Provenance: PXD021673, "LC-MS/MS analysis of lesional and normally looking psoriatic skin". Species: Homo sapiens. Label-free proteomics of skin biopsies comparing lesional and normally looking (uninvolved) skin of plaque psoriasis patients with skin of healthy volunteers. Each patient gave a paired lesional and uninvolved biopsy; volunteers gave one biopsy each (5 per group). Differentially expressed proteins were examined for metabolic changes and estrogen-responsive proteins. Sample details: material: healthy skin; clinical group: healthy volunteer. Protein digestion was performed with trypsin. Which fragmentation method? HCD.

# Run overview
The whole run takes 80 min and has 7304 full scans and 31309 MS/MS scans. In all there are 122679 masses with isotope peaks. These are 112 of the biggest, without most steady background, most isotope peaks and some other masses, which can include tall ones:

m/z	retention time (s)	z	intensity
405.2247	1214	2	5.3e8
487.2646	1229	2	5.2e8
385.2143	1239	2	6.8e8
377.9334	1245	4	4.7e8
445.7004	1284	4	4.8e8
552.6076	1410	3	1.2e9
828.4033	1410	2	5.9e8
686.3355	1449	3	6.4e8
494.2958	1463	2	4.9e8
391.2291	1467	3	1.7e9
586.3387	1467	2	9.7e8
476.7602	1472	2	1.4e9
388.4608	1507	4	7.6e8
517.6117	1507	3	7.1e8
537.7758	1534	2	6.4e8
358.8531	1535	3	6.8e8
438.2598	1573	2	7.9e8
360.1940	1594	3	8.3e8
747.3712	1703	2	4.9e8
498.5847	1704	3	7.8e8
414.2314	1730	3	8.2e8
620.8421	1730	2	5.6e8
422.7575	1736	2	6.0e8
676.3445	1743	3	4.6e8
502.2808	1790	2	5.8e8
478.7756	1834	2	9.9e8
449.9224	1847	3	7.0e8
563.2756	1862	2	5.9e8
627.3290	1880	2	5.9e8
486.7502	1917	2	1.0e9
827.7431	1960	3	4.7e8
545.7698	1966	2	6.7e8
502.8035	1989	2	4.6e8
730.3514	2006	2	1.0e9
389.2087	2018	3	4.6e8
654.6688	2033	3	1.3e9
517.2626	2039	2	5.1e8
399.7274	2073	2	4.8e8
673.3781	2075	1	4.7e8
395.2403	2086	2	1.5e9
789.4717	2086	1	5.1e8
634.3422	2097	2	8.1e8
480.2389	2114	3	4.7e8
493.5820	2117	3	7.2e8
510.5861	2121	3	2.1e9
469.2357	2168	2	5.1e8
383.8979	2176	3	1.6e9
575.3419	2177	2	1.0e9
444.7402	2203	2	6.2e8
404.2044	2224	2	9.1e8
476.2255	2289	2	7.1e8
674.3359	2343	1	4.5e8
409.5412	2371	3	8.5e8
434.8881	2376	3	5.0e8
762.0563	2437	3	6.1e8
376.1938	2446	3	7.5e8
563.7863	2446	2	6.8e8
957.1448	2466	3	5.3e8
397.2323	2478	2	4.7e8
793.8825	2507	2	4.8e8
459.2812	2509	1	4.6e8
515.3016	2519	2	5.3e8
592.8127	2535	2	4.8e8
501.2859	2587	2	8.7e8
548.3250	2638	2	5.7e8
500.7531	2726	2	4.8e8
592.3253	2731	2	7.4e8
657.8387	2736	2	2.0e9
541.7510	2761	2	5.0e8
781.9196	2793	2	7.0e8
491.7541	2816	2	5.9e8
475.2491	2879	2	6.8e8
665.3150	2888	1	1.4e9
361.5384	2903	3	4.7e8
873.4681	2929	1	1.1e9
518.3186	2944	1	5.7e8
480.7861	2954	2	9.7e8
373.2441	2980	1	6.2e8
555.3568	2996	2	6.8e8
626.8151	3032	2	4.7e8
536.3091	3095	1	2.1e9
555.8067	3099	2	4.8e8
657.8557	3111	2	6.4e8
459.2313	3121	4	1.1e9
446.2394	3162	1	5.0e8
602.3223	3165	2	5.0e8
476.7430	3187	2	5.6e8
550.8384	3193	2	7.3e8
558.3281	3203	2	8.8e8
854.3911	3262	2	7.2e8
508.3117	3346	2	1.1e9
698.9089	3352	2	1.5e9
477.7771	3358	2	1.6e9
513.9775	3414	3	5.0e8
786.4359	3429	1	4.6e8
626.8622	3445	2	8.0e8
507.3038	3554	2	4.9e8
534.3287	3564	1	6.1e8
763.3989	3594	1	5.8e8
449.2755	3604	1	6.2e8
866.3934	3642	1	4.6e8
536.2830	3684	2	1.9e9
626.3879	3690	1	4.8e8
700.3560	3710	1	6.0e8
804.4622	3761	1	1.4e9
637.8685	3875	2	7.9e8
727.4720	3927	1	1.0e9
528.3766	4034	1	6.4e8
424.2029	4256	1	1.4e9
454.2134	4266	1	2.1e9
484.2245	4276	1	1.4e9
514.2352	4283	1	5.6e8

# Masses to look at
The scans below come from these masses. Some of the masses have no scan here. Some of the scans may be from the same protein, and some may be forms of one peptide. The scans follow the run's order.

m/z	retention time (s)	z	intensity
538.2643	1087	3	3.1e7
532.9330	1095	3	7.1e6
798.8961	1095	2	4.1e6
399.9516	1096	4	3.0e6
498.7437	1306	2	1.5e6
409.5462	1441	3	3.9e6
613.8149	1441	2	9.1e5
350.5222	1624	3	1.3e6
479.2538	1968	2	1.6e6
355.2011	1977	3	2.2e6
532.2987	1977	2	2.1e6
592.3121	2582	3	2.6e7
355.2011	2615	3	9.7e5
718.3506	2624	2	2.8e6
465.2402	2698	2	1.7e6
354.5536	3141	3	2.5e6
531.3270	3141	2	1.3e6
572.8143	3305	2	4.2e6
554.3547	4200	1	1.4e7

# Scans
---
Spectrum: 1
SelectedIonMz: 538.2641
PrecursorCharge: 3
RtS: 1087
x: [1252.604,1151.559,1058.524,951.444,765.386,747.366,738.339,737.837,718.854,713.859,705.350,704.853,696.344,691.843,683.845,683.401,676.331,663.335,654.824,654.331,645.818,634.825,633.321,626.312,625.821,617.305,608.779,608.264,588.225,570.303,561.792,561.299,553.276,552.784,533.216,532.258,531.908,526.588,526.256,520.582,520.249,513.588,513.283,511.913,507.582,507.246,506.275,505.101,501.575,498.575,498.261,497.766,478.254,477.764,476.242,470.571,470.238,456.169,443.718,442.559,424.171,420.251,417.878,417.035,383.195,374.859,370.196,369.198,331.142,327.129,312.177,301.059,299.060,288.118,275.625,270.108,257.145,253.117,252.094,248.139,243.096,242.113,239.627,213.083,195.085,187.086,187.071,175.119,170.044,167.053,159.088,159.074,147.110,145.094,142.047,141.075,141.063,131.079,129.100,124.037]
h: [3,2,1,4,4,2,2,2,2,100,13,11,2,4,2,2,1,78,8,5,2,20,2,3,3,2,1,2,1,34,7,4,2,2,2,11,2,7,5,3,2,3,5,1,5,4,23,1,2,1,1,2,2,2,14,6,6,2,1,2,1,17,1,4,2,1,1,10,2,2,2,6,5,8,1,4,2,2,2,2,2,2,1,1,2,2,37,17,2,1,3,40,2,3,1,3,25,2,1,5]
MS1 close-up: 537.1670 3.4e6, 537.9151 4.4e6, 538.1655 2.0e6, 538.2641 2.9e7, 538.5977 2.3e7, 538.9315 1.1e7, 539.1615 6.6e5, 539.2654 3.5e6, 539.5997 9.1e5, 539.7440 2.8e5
Ranking: no reliable match

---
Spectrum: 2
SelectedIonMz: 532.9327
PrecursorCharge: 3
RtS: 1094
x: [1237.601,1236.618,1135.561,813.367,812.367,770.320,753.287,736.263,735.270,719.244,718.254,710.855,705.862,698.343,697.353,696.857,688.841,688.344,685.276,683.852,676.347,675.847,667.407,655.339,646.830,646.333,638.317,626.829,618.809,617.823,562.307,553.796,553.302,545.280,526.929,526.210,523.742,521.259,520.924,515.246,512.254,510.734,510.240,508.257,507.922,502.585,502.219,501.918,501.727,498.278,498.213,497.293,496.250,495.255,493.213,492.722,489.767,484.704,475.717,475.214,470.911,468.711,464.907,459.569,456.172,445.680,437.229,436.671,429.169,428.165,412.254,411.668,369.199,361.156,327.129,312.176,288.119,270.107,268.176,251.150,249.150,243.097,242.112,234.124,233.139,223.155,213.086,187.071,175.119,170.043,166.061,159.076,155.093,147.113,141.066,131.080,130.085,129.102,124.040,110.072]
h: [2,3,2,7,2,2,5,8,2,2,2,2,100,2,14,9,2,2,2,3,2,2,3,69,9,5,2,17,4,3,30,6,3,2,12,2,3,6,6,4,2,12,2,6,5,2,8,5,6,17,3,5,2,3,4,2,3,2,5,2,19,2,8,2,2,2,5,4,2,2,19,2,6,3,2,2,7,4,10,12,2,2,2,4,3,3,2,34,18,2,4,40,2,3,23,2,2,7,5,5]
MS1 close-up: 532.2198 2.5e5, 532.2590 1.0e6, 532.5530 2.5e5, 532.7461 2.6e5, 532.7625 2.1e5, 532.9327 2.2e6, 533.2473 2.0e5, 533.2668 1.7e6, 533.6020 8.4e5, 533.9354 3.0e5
Ranking:
1. GETGEQGDRGIKGHR (high)
Protein: Collagen alpha-1(I) chain (COL1A1, P02452)
Interpreted peaks:
imm. H 110.072
a2 159.076
y1 175.119
b2 187.071
y4^2 249.150
b3-H2O 270.107
b3 288.119
y2 312.176
b4-H2O 327.129
y3 369.199
y7^2 412.254
y12^3 437.229
b5-H2O 456.172
y13^3 470.911
y9-NH3^2 489.767
y4 497.293
y9^2 498.278
precursor-H2O^3 526.929
y10-H2O^2 553.302
y10-NH3^2 553.796
y10^2 562.307
y11-H2O^2 617.823
y11^2 626.829
y12-H2O^2 646.333
y12-NH3^2 646.830
y12^2 655.339
y13-H2O^2 696.857
y13-NH3^2 697.353
y13^2 705.862

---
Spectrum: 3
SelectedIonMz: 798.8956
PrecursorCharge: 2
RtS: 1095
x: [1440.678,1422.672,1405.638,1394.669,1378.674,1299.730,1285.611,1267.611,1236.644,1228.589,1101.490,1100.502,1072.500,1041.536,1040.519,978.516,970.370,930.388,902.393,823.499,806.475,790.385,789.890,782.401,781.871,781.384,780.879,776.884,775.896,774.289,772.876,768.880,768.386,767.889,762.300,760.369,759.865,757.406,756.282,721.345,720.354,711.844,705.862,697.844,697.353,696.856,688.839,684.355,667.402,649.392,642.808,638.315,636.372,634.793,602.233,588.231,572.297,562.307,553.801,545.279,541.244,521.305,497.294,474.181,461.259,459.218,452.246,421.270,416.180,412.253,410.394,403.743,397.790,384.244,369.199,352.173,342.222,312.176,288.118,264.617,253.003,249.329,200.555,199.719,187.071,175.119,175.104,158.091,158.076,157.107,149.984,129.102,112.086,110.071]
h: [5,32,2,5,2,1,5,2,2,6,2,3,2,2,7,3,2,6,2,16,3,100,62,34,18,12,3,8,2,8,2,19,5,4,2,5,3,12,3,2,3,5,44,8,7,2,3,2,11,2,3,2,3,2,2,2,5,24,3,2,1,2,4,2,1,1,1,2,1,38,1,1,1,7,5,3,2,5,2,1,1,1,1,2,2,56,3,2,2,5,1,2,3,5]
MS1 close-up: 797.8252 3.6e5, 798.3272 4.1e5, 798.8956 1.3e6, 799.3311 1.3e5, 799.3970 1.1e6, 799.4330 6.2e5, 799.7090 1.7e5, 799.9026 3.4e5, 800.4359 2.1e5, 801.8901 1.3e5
The same neutral mass as scan 2, in a different charge state and at about the same time. The peaks in common include scan 2's b3, y1, y2, y3, y4, y7^2, y10^2 and y13^2.
Ranking:
1. GETGEQGDRGIKGHR (high)
Protein: Collagen alpha-1(I) chain (COL1A1, P02452)
Interpreted peaks:
imm. H 110.071
imm. R-NH3 112.086
y1-H2O 157.107
y1-NH3 158.091
y1 175.119
b2 187.071
b3 288.118
y2 312.176
y3-NH3 352.173
y3 369.199
y7-NH3^2 403.743
y7^2 412.253
y8-NH3^2 461.259
b5 474.181
y4 497.294
y10^2 562.307
b13-NH3^2 634.793
y6 667.402
y13-H2O^2 696.856
y13-NH3^2 697.353
y13^2 705.862
b14^2 711.844
b8-H2O 756.282
b8 774.289
precursor-H2O^2 789.890
precursor-NH3^2 790.385
y7-NH3 806.475
y7 823.499
a9 902.393
b9 930.388
y9-NH3 978.516
a11 1072.500
b11 1100.502
b12 1228.589
b13-H2O 1267.611
b13 1285.611
a14 1394.669
b14-NH3 1405.638
b14 1422.672

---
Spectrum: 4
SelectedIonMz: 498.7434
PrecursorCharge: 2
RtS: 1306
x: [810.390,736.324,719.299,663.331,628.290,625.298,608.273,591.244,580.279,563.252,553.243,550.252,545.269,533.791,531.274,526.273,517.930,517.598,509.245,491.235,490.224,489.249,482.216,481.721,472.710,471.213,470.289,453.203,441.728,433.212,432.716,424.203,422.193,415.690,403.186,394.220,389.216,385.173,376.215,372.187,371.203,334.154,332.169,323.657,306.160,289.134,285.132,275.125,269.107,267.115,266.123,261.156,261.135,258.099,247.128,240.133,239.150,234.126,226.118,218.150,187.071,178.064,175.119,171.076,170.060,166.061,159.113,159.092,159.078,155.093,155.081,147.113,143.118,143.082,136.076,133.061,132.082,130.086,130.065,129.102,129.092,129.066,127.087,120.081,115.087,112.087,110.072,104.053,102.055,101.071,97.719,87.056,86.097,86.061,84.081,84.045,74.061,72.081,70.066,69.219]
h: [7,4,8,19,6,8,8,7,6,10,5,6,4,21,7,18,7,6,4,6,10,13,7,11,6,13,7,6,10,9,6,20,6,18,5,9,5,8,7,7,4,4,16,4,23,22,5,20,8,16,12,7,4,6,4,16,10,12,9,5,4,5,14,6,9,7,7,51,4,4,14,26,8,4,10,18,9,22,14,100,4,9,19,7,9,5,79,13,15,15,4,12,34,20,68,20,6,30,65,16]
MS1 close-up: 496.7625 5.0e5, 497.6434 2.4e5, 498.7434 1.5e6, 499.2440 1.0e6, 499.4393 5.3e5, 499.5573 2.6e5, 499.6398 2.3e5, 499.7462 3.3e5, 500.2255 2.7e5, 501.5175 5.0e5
Ranking:
1. WFHHQKN (high)
Protein: Inorganic pyrophosphatase (PPA1, Q15181)
Interpreted peaks:
imm. Q-NH3 84.045
imm. K-NH3 84.081
imm. N 87.056
imm. Q 101.071
imm. H 110.072
imm. F 120.081
y1 133.061
imm. W 159.092
y2 261.156
a2 306.160
y5-NH3^2 323.657
y5^2 332.169
b2 334.154
y3-H2O 371.203
y3-NH3 372.187
y3 389.216
int HQK 394.220
int HHQ 403.186
int FHH 422.193
b6-NH3^2 424.203
b6^2 432.716
b3-H2O 453.203
b3 471.213
y4-NH3 509.245
y4 526.273
int HHQK 531.274
int FHHQ 550.252
a4 580.279
b4 608.273
y5 663.331
b5-NH3 719.299
b5 736.324

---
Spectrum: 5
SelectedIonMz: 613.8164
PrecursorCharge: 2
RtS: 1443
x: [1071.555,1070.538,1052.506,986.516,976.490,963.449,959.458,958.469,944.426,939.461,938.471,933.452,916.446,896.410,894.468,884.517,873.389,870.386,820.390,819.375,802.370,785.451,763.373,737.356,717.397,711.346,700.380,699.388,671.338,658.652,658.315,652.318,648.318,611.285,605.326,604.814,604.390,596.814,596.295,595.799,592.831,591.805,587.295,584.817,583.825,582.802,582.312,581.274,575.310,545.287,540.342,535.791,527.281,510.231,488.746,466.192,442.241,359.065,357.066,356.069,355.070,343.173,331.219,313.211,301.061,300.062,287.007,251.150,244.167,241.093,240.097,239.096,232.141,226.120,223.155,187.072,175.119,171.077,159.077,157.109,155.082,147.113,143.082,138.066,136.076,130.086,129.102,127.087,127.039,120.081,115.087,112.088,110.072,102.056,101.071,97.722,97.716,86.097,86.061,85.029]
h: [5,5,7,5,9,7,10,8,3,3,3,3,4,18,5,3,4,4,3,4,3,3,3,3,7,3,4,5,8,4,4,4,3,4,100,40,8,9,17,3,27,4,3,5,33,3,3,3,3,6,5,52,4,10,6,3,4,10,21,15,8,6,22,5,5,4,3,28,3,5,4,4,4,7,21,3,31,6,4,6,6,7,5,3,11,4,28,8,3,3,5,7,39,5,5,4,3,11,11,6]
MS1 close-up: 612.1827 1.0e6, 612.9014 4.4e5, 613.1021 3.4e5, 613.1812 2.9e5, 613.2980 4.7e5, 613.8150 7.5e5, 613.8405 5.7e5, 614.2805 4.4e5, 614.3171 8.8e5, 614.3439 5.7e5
Ranking:
1. HLGSDTLGDRR (high)
Protein: Kallikrein-7 (KLK7, P49862)
Interpreted peaks:
imm. L/I 86.097
imm. H 110.072
imm. R-NH3 112.088
y1-H2O 157.109
y1 175.119
a2 223.155
b2 251.150
y2-H2O 313.211
y2 331.219
int LGDR 442.241
y9^2 488.746
b5 510.231
y10^2 545.287
precursor-H2O^2 604.814
b6 611.285
y6-H2O 699.388
y6-NH3 700.380
y6 717.397
b8-H2O 763.373
b9 896.410
y9-H2O 958.469
y9-NH3 959.458
y9 976.490
b10 1052.506
y10-H2O 1071.555

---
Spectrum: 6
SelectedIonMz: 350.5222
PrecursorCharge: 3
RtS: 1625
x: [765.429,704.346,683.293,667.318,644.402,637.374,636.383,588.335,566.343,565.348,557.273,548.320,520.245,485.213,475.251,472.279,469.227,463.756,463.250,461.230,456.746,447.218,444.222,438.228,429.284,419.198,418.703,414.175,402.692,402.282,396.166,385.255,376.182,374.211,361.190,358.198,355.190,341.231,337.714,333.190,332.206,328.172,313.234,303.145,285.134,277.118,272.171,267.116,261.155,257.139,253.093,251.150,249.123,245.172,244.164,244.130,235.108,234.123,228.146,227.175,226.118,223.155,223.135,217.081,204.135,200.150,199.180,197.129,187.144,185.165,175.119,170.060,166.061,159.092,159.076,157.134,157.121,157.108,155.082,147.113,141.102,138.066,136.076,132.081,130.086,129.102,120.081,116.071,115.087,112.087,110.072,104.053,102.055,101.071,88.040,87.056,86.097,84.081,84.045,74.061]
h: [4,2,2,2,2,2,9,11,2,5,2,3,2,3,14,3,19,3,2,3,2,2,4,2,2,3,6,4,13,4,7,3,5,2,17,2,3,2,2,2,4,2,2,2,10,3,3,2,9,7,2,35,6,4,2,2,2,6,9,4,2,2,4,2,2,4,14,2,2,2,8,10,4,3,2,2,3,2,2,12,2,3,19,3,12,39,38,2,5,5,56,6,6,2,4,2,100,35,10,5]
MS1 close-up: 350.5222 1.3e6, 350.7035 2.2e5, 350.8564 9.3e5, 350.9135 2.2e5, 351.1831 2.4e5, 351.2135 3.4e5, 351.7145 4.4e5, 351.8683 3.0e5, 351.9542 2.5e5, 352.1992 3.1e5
Ranking:
1. HFEAYRVK (high)
Protein: Septin-9 (SEPTIN9, Q9UHD8)
Interpreted peaks:
y1^2 74.061
imm. E-H2O 84.045
imm. K-NH3 84.081
imm. E 102.055
imm. H 110.072
imm. R-NH3 112.087
imm. F 120.081
y1-H2O 129.102
y1-NH3 130.086
imm. Y 136.076
y1 147.113
a2 257.139
b2 285.134
y6-H2O^2 374.211
y3-NH3 385.255
b3-H2O 396.166
y3 402.282
b6^2 402.692
b3 414.175
y7^2 456.746
b4 485.213
y4-NH3 548.320
y4 565.348
y5 636.383
y6 765.429

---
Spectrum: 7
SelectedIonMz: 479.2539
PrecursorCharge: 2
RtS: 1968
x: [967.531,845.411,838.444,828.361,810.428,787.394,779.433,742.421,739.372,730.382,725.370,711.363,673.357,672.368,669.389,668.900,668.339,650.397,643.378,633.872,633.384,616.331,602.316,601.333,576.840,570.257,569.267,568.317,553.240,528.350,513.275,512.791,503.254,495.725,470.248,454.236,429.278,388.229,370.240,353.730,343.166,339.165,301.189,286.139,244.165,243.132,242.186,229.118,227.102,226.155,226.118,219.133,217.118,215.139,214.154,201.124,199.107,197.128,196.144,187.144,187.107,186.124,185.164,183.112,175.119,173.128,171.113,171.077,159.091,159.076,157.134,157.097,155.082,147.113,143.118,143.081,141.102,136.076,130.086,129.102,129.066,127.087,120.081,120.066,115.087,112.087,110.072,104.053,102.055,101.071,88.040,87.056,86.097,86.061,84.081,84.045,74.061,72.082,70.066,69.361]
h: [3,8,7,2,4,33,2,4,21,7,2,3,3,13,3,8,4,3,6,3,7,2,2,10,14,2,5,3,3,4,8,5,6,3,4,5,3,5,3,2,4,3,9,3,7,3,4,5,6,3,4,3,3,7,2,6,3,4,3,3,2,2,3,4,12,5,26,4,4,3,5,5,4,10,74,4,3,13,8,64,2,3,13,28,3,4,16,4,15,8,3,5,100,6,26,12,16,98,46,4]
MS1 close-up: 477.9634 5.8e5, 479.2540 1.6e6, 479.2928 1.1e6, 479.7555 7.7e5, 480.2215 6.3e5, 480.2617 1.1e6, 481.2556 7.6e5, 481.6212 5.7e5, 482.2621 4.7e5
Ranking:
1. GLDARPEVT (high)
Protein: Cadherin-1 (CDH1, P12830)
Interpreted peaks:
imm. P 70.066
imm. V 72.082
imm. T 74.061
imm. E-H2O 84.045
imm. L/I 86.097
imm. D 88.040
y1-H2O 102.055
imm. R-NH3 112.087
y1 120.066
a2 143.118
b2 171.113
int PE-CO 199.107
y2-H2O 201.124
y2 219.133
int PE 227.102
int LD 229.118
b3 286.139
b4-H2O 339.165
precursor-H2O^2 470.248
b5 513.275
y5 601.333
y6 672.368
b7 739.372
y7 787.394
b8 838.444

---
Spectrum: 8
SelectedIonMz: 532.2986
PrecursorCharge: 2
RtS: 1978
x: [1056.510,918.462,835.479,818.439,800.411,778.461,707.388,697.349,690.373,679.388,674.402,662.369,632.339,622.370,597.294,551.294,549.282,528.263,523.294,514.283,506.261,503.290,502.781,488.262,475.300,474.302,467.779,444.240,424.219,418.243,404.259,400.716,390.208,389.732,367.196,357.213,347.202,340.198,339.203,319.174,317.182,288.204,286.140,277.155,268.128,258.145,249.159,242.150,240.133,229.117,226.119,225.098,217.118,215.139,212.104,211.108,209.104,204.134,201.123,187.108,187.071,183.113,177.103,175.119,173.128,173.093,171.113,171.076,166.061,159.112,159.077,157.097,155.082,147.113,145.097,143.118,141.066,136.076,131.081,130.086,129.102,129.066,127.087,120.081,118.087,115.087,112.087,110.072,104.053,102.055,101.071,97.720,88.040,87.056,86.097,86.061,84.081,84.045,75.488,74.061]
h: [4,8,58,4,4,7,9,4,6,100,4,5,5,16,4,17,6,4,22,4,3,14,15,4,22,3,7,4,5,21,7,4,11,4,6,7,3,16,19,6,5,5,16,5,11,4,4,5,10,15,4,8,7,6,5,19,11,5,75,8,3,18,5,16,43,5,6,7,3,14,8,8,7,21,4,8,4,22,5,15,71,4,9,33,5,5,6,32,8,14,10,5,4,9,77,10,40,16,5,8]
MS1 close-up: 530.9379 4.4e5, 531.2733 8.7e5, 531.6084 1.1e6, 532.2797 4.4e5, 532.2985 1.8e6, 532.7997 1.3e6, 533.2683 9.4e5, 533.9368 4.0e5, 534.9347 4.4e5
Ranking:
1. EVGVGFATRK (high)
Protein: Fatty acid-binding protein, adipocyte (FABP4, P15090)
Interpreted peaks:
imm. T 74.061
imm. E-H2O 84.045
imm. K-NH3 84.081
a1 102.055
imm. R-NH3 112.087
imm. F 120.081
y1-H2O 129.102
y1-NH3 130.086
int AT-CO 145.097
y1 147.113
int AT-H2O 155.082
int VG 157.097
int AT 173.093
a2 201.123
b2-H2O 211.108
b2 229.117
a3 258.145
b3-H2O 268.128
b3 286.140
y6^2 340.198
b4-H2O 367.196
y7^2 389.732
y3 404.259
y8^2 418.243
b5-H2O 424.219
y9^2 467.779
y4 475.300
precursor-H2O^2 523.294
y5 622.370
y6-NH3 662.369
y6 679.388
y7 778.461
y8 835.479

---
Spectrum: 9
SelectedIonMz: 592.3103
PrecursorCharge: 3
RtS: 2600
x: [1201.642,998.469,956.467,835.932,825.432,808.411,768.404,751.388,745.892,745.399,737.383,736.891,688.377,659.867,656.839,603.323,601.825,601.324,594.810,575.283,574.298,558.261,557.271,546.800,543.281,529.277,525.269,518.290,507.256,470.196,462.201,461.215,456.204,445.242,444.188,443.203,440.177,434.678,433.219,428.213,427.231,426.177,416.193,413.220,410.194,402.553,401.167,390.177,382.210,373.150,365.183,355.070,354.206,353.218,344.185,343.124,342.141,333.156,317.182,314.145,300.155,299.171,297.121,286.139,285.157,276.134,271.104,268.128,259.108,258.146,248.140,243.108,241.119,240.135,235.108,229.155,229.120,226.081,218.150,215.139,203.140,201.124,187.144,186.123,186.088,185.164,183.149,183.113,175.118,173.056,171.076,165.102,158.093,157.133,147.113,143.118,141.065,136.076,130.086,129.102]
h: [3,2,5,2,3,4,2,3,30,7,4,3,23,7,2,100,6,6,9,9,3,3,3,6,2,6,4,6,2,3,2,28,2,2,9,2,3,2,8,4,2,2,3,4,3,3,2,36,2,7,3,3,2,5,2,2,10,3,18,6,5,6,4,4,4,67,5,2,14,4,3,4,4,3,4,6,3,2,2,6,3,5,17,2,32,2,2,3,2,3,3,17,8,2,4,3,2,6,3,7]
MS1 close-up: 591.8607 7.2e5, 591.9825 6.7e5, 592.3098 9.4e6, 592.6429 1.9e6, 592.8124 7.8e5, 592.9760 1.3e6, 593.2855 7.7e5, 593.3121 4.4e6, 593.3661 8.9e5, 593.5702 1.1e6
Ranking:
1. DGLNGLP[Oxidation]GPIGPP[Oxidation]GP[Oxidation]RGR (very low)
2. DGLNGLP[Oxidation]GPIGP[Oxidation]P[Oxidation]GPRGR (very low)
Protein: Collagen alpha-1(I) chain (COL1A1, P02452), if the peptide is right
Interpreted peaks, taking the likeliest candidate:
y1-NH3 158.093
b2 173.056
y1 175.118
a3 258.146
b3-H2O 268.128
int GLN 285.157
b3 286.139
y8^2 413.220
b5-NH3 440.177
y10^2 518.290
y11^2 546.800
y12-NH3^2 594.810
y12^2 603.323
y13^2 659.867
y14^2 688.377
y15-NH3^2 736.891
y15^2 745.399
y7-NH3 751.388
y7 768.404
y8-NH3 808.411
y8 825.432

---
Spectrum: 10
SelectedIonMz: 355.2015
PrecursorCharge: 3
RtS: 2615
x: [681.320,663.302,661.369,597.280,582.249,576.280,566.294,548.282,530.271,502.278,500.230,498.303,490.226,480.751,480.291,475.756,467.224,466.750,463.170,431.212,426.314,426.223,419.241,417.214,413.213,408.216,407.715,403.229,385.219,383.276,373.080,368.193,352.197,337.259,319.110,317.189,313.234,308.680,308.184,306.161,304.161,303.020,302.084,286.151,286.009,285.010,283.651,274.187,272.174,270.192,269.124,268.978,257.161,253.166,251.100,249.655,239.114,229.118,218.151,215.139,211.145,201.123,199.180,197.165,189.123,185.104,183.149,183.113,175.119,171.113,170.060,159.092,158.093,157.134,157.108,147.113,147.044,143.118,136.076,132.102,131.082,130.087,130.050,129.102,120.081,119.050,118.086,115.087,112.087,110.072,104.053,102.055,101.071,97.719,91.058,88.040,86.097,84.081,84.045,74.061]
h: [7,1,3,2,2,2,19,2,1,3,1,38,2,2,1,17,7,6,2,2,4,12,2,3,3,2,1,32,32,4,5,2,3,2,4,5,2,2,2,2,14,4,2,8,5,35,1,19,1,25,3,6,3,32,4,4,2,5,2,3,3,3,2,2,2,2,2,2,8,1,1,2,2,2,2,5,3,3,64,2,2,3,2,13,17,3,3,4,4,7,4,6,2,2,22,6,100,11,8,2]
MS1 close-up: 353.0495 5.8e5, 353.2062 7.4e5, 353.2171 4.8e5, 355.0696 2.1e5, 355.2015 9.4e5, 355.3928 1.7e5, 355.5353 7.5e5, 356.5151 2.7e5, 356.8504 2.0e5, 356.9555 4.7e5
Ranking:
1. ERLVYEVR (high)
Protein: DNA (cytosine-5)-methyltransferase 3A (DNMT3A, Q9Y6K1)
Interpreted peaks:
imm. E-H2O 84.045
imm. L/I 86.097
a1 102.055
imm. R-NH3 112.087
imm. Y 136.076
y1-H2O 157.108
y1-NH3 158.093
y1 175.119
int EV-CO 201.123
int EV 229.118
b4^2 249.655
y2-NH3 257.161
b2-NH3 269.124
int RL 270.192
y2 274.187
y4^2 283.651
b2 286.151
y3-H2O 385.219
y3 403.229
b4-H2O 480.291
b4 498.303
y4-H2O 548.282
y4 566.294
b5 661.369

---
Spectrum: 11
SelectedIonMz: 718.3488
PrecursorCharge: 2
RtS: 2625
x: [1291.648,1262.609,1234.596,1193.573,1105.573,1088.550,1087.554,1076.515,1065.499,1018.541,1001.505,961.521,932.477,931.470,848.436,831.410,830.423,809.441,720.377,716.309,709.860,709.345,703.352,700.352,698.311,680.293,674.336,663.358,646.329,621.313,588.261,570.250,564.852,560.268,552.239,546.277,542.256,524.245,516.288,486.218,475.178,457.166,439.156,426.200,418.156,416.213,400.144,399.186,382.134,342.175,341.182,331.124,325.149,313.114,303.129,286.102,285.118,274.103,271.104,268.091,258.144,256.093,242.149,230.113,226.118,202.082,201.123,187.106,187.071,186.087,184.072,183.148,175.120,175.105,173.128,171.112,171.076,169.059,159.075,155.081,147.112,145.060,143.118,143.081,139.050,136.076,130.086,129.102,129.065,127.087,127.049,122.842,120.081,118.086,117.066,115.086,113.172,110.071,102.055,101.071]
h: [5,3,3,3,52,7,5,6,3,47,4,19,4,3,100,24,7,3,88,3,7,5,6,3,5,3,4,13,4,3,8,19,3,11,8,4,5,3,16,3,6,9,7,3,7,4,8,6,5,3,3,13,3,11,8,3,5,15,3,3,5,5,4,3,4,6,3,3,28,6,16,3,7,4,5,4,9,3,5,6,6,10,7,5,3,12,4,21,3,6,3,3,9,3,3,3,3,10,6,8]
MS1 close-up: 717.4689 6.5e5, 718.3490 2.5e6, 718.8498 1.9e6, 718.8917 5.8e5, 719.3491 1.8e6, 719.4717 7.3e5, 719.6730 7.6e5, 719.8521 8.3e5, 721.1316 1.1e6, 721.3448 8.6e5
Ranking:
1. GSGESGIQGFRGQGV (high)
Protein: Isoform 5 of Dermokine (DMKN, Q6E0U4-5)
Interpreted peaks:
imm. Q 101.071
imm. E 102.055
a2 117.066
y1 118.086
imm. F 120.081
b2-H2O 127.049
int GI-CO 143.118
b2 145.060
int GE-CO 159.075
int GE-H2O 169.059
int GI 171.112
y2 175.105
b3-H2O 184.072
int QG 186.087
int GE 187.071
b3 202.082
int IQ 242.149
int SGE-H2O 256.093
int SGI 258.144
int SGE 274.103
a4 303.129
b4-H2O 313.114
b4 331.124
y4-H2O 342.175
b5-H2O 400.144
y8-NH3^2 416.213
b5 418.156
b6-H2O 457.166
b6 475.178
y5 516.288
a7 560.268
b7-H2O 570.250
b7 588.261
y13^2 646.329
y6 663.358
b8-H2O 698.311
y7-NH3 703.352
precursor-H2O^2 709.345
y7 720.377
y8-NH3 831.410
y8 848.436
y9 961.521
y10-NH3 1001.505
y10 1018.541
b11 1076.515
y11-H2O 1087.554
y11-NH3 1088.550
y11 1105.573
y13 1291.648

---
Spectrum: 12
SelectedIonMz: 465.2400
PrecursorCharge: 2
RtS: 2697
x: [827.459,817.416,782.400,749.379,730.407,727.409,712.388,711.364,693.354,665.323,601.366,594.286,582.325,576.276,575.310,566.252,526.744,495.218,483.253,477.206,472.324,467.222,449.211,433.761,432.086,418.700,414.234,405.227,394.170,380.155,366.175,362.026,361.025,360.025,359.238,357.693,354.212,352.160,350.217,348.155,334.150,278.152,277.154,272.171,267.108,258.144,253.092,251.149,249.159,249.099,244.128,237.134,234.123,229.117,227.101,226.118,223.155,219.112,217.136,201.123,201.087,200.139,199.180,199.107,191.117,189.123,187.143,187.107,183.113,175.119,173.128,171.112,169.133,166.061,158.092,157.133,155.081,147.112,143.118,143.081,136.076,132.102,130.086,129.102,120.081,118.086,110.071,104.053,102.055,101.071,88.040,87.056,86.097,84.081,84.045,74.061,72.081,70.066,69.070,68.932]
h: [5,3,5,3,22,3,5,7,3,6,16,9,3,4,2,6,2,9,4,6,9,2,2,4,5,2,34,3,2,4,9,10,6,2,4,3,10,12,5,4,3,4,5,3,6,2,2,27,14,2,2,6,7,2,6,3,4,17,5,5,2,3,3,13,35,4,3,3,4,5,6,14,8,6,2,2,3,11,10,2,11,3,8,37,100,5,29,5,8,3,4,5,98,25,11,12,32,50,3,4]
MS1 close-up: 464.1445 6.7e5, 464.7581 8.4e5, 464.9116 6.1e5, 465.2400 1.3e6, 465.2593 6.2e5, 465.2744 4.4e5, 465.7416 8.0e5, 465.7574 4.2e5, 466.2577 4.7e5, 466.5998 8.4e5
Ranking:
1. FAEVEHVV (fairly high)
Protein: L-xylulose reductase (DCXR, Q7Z4W1)
Interpreted peaks:
imm. V 72.081
imm. E-H2O 84.045
imm. E 102.055
imm. H 110.071
y1 118.086
imm. F 120.081
a2 191.117
b2 219.112
b3 348.155
y3 354.212
int VEH 366.175
y4 483.253
int EVEH 495.218
y5 582.325
y6-H2O 693.354
y6 711.364
y7 782.400

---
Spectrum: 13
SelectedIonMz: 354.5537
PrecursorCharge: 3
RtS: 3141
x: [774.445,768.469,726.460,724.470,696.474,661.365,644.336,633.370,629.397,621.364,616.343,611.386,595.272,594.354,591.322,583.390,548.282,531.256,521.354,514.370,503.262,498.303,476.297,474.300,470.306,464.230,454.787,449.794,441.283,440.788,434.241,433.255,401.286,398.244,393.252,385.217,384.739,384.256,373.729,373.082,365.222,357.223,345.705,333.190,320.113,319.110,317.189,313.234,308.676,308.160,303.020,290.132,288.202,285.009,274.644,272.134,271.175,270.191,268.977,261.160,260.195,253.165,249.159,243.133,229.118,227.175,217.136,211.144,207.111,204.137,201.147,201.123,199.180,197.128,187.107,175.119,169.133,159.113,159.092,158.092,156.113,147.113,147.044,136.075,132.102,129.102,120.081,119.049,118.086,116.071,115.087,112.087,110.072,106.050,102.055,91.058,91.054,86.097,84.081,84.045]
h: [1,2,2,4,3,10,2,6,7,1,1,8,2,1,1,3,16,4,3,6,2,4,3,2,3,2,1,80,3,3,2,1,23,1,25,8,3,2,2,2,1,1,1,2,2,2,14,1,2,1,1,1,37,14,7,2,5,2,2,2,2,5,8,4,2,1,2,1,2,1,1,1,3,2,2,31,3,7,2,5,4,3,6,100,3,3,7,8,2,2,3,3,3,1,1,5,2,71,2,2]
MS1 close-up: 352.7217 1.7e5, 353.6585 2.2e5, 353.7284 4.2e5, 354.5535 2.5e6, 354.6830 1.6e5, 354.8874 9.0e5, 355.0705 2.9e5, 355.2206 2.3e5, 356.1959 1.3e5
Ranking:
1. YLRDLLIR (high)
Protein: Septin-9 (SEPTIN9, Q9UHD8)
Interpreted peaks:
imm. L/I 86.097
imm. R-NH3 112.087
imm. Y 136.075
y1-NH3 158.092
y1 175.119
int LL-CO 199.180
int DL-CO 201.123
y3^2 201.147
int LL 227.175
int DL 229.118
a2 249.159
y2-H2O 270.191
y2-NH3 271.175
int RD 272.134
b4^2 274.644
y2 288.202
y3-NH3 384.256
y6-NH3^2 384.739
int LRD 385.217
y6^2 393.252
y3 401.286
b3 433.255
y7-H2O^2 440.788
y7-NH3^2 441.283
y7^2 449.794
int LRDL 498.303
y4 514.370
b4-NH3 531.256
b4 548.282
y5-H2O 611.386
y5 629.397
a5 633.370
b5-NH3 644.336
b5 661.365
y6-NH3 768.469
b6 774.445

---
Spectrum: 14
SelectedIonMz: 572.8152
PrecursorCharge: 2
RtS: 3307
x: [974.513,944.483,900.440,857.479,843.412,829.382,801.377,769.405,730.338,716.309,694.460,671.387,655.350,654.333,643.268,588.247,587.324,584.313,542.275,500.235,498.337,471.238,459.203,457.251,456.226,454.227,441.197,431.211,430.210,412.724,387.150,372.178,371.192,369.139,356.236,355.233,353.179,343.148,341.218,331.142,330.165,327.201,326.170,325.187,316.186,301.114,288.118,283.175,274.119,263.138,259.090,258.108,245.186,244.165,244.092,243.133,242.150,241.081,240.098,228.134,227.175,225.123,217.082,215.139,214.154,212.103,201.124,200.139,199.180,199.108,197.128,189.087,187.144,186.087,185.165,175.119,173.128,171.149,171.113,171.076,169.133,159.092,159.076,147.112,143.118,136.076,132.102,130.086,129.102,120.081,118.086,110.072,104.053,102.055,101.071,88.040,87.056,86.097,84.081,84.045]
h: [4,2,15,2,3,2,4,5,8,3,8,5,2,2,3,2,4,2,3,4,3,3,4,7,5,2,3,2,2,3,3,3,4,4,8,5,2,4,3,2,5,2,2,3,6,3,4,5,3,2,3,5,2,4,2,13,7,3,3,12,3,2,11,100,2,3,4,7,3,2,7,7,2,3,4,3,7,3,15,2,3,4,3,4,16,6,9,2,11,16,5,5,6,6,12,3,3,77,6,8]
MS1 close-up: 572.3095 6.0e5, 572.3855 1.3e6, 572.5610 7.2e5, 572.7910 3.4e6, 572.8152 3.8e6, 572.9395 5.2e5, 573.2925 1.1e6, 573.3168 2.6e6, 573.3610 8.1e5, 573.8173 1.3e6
Ranking:
1. VAGMAKPNMII (fairly high)
Protein: Fatty acid-binding protein, adipocyte (FABP4, P15090)
Interpreted peaks:
imm. K-NH3 84.081
imm. L/I 86.097
imm. N 87.056
imm. M 104.053
y1 132.102
a2 143.118
b2 171.113
a3 200.139
y2-H2O 227.175
b3 228.134
y2 245.186
int AGMA 331.142
b5 430.210
int PNMI 456.226
int KPNM 471.238
y5 587.324
b7 655.350
b8 769.405
b9 900.440
y9 974.513

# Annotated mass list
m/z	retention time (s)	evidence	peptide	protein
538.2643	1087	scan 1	unlabelled	-
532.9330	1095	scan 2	GETGEQGDRGIKGHR	COL1A1
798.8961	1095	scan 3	GETGEQGDRGIKGHR	COL1A1
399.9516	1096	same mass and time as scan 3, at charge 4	GETGEQGDRGIKGHR	COL1A1
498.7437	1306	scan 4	WFHHQKN	PPA1
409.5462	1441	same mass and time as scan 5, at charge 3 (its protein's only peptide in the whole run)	HLGSDTLGDRR	KLK7 (rests on one peptide)
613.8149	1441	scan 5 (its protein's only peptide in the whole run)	HLGSDTLGDRR	KLK7 (rests on one peptide)
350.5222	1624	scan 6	HFEAYRVK	SEPTIN9
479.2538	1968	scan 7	GLDARPEVT	CDH1
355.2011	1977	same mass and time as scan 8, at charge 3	EVGVGFATRK	FABP4
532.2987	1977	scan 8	EVGVGFATRK	FABP4
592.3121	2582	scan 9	DGLNGLP[Oxidation]GPIGPP[Oxidation]GP[Oxidation]RGR (only a guess)	COL1A1, if the peptide is right
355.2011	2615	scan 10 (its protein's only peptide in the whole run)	ERLVYEVR	DNMT3A (rests on one peptide)
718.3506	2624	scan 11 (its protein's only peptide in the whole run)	GSGESGIQGFRGQGV	DMKN (rests on one peptide)
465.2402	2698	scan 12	FAEVEHVV	DCXR
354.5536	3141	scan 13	YLRDLLIR	SEPTIN9
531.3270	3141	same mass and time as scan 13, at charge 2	YLRDLLIR	SEPTIN9
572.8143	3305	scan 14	VAGMAKPNMII	FABP4
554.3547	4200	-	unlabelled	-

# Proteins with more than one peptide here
- Scans 6 and 13: 2 peptides of Septin-9 (SEPTIN9, Q9UHD8). These scans cover residues 535-542 and 556-563 of its 586 residues.
- Scans 8 and 14: 2 peptides of Fatty acid-binding protein, adipocyte (FABP4, P15090). These scans cover residues 23-43 of its 132 residues.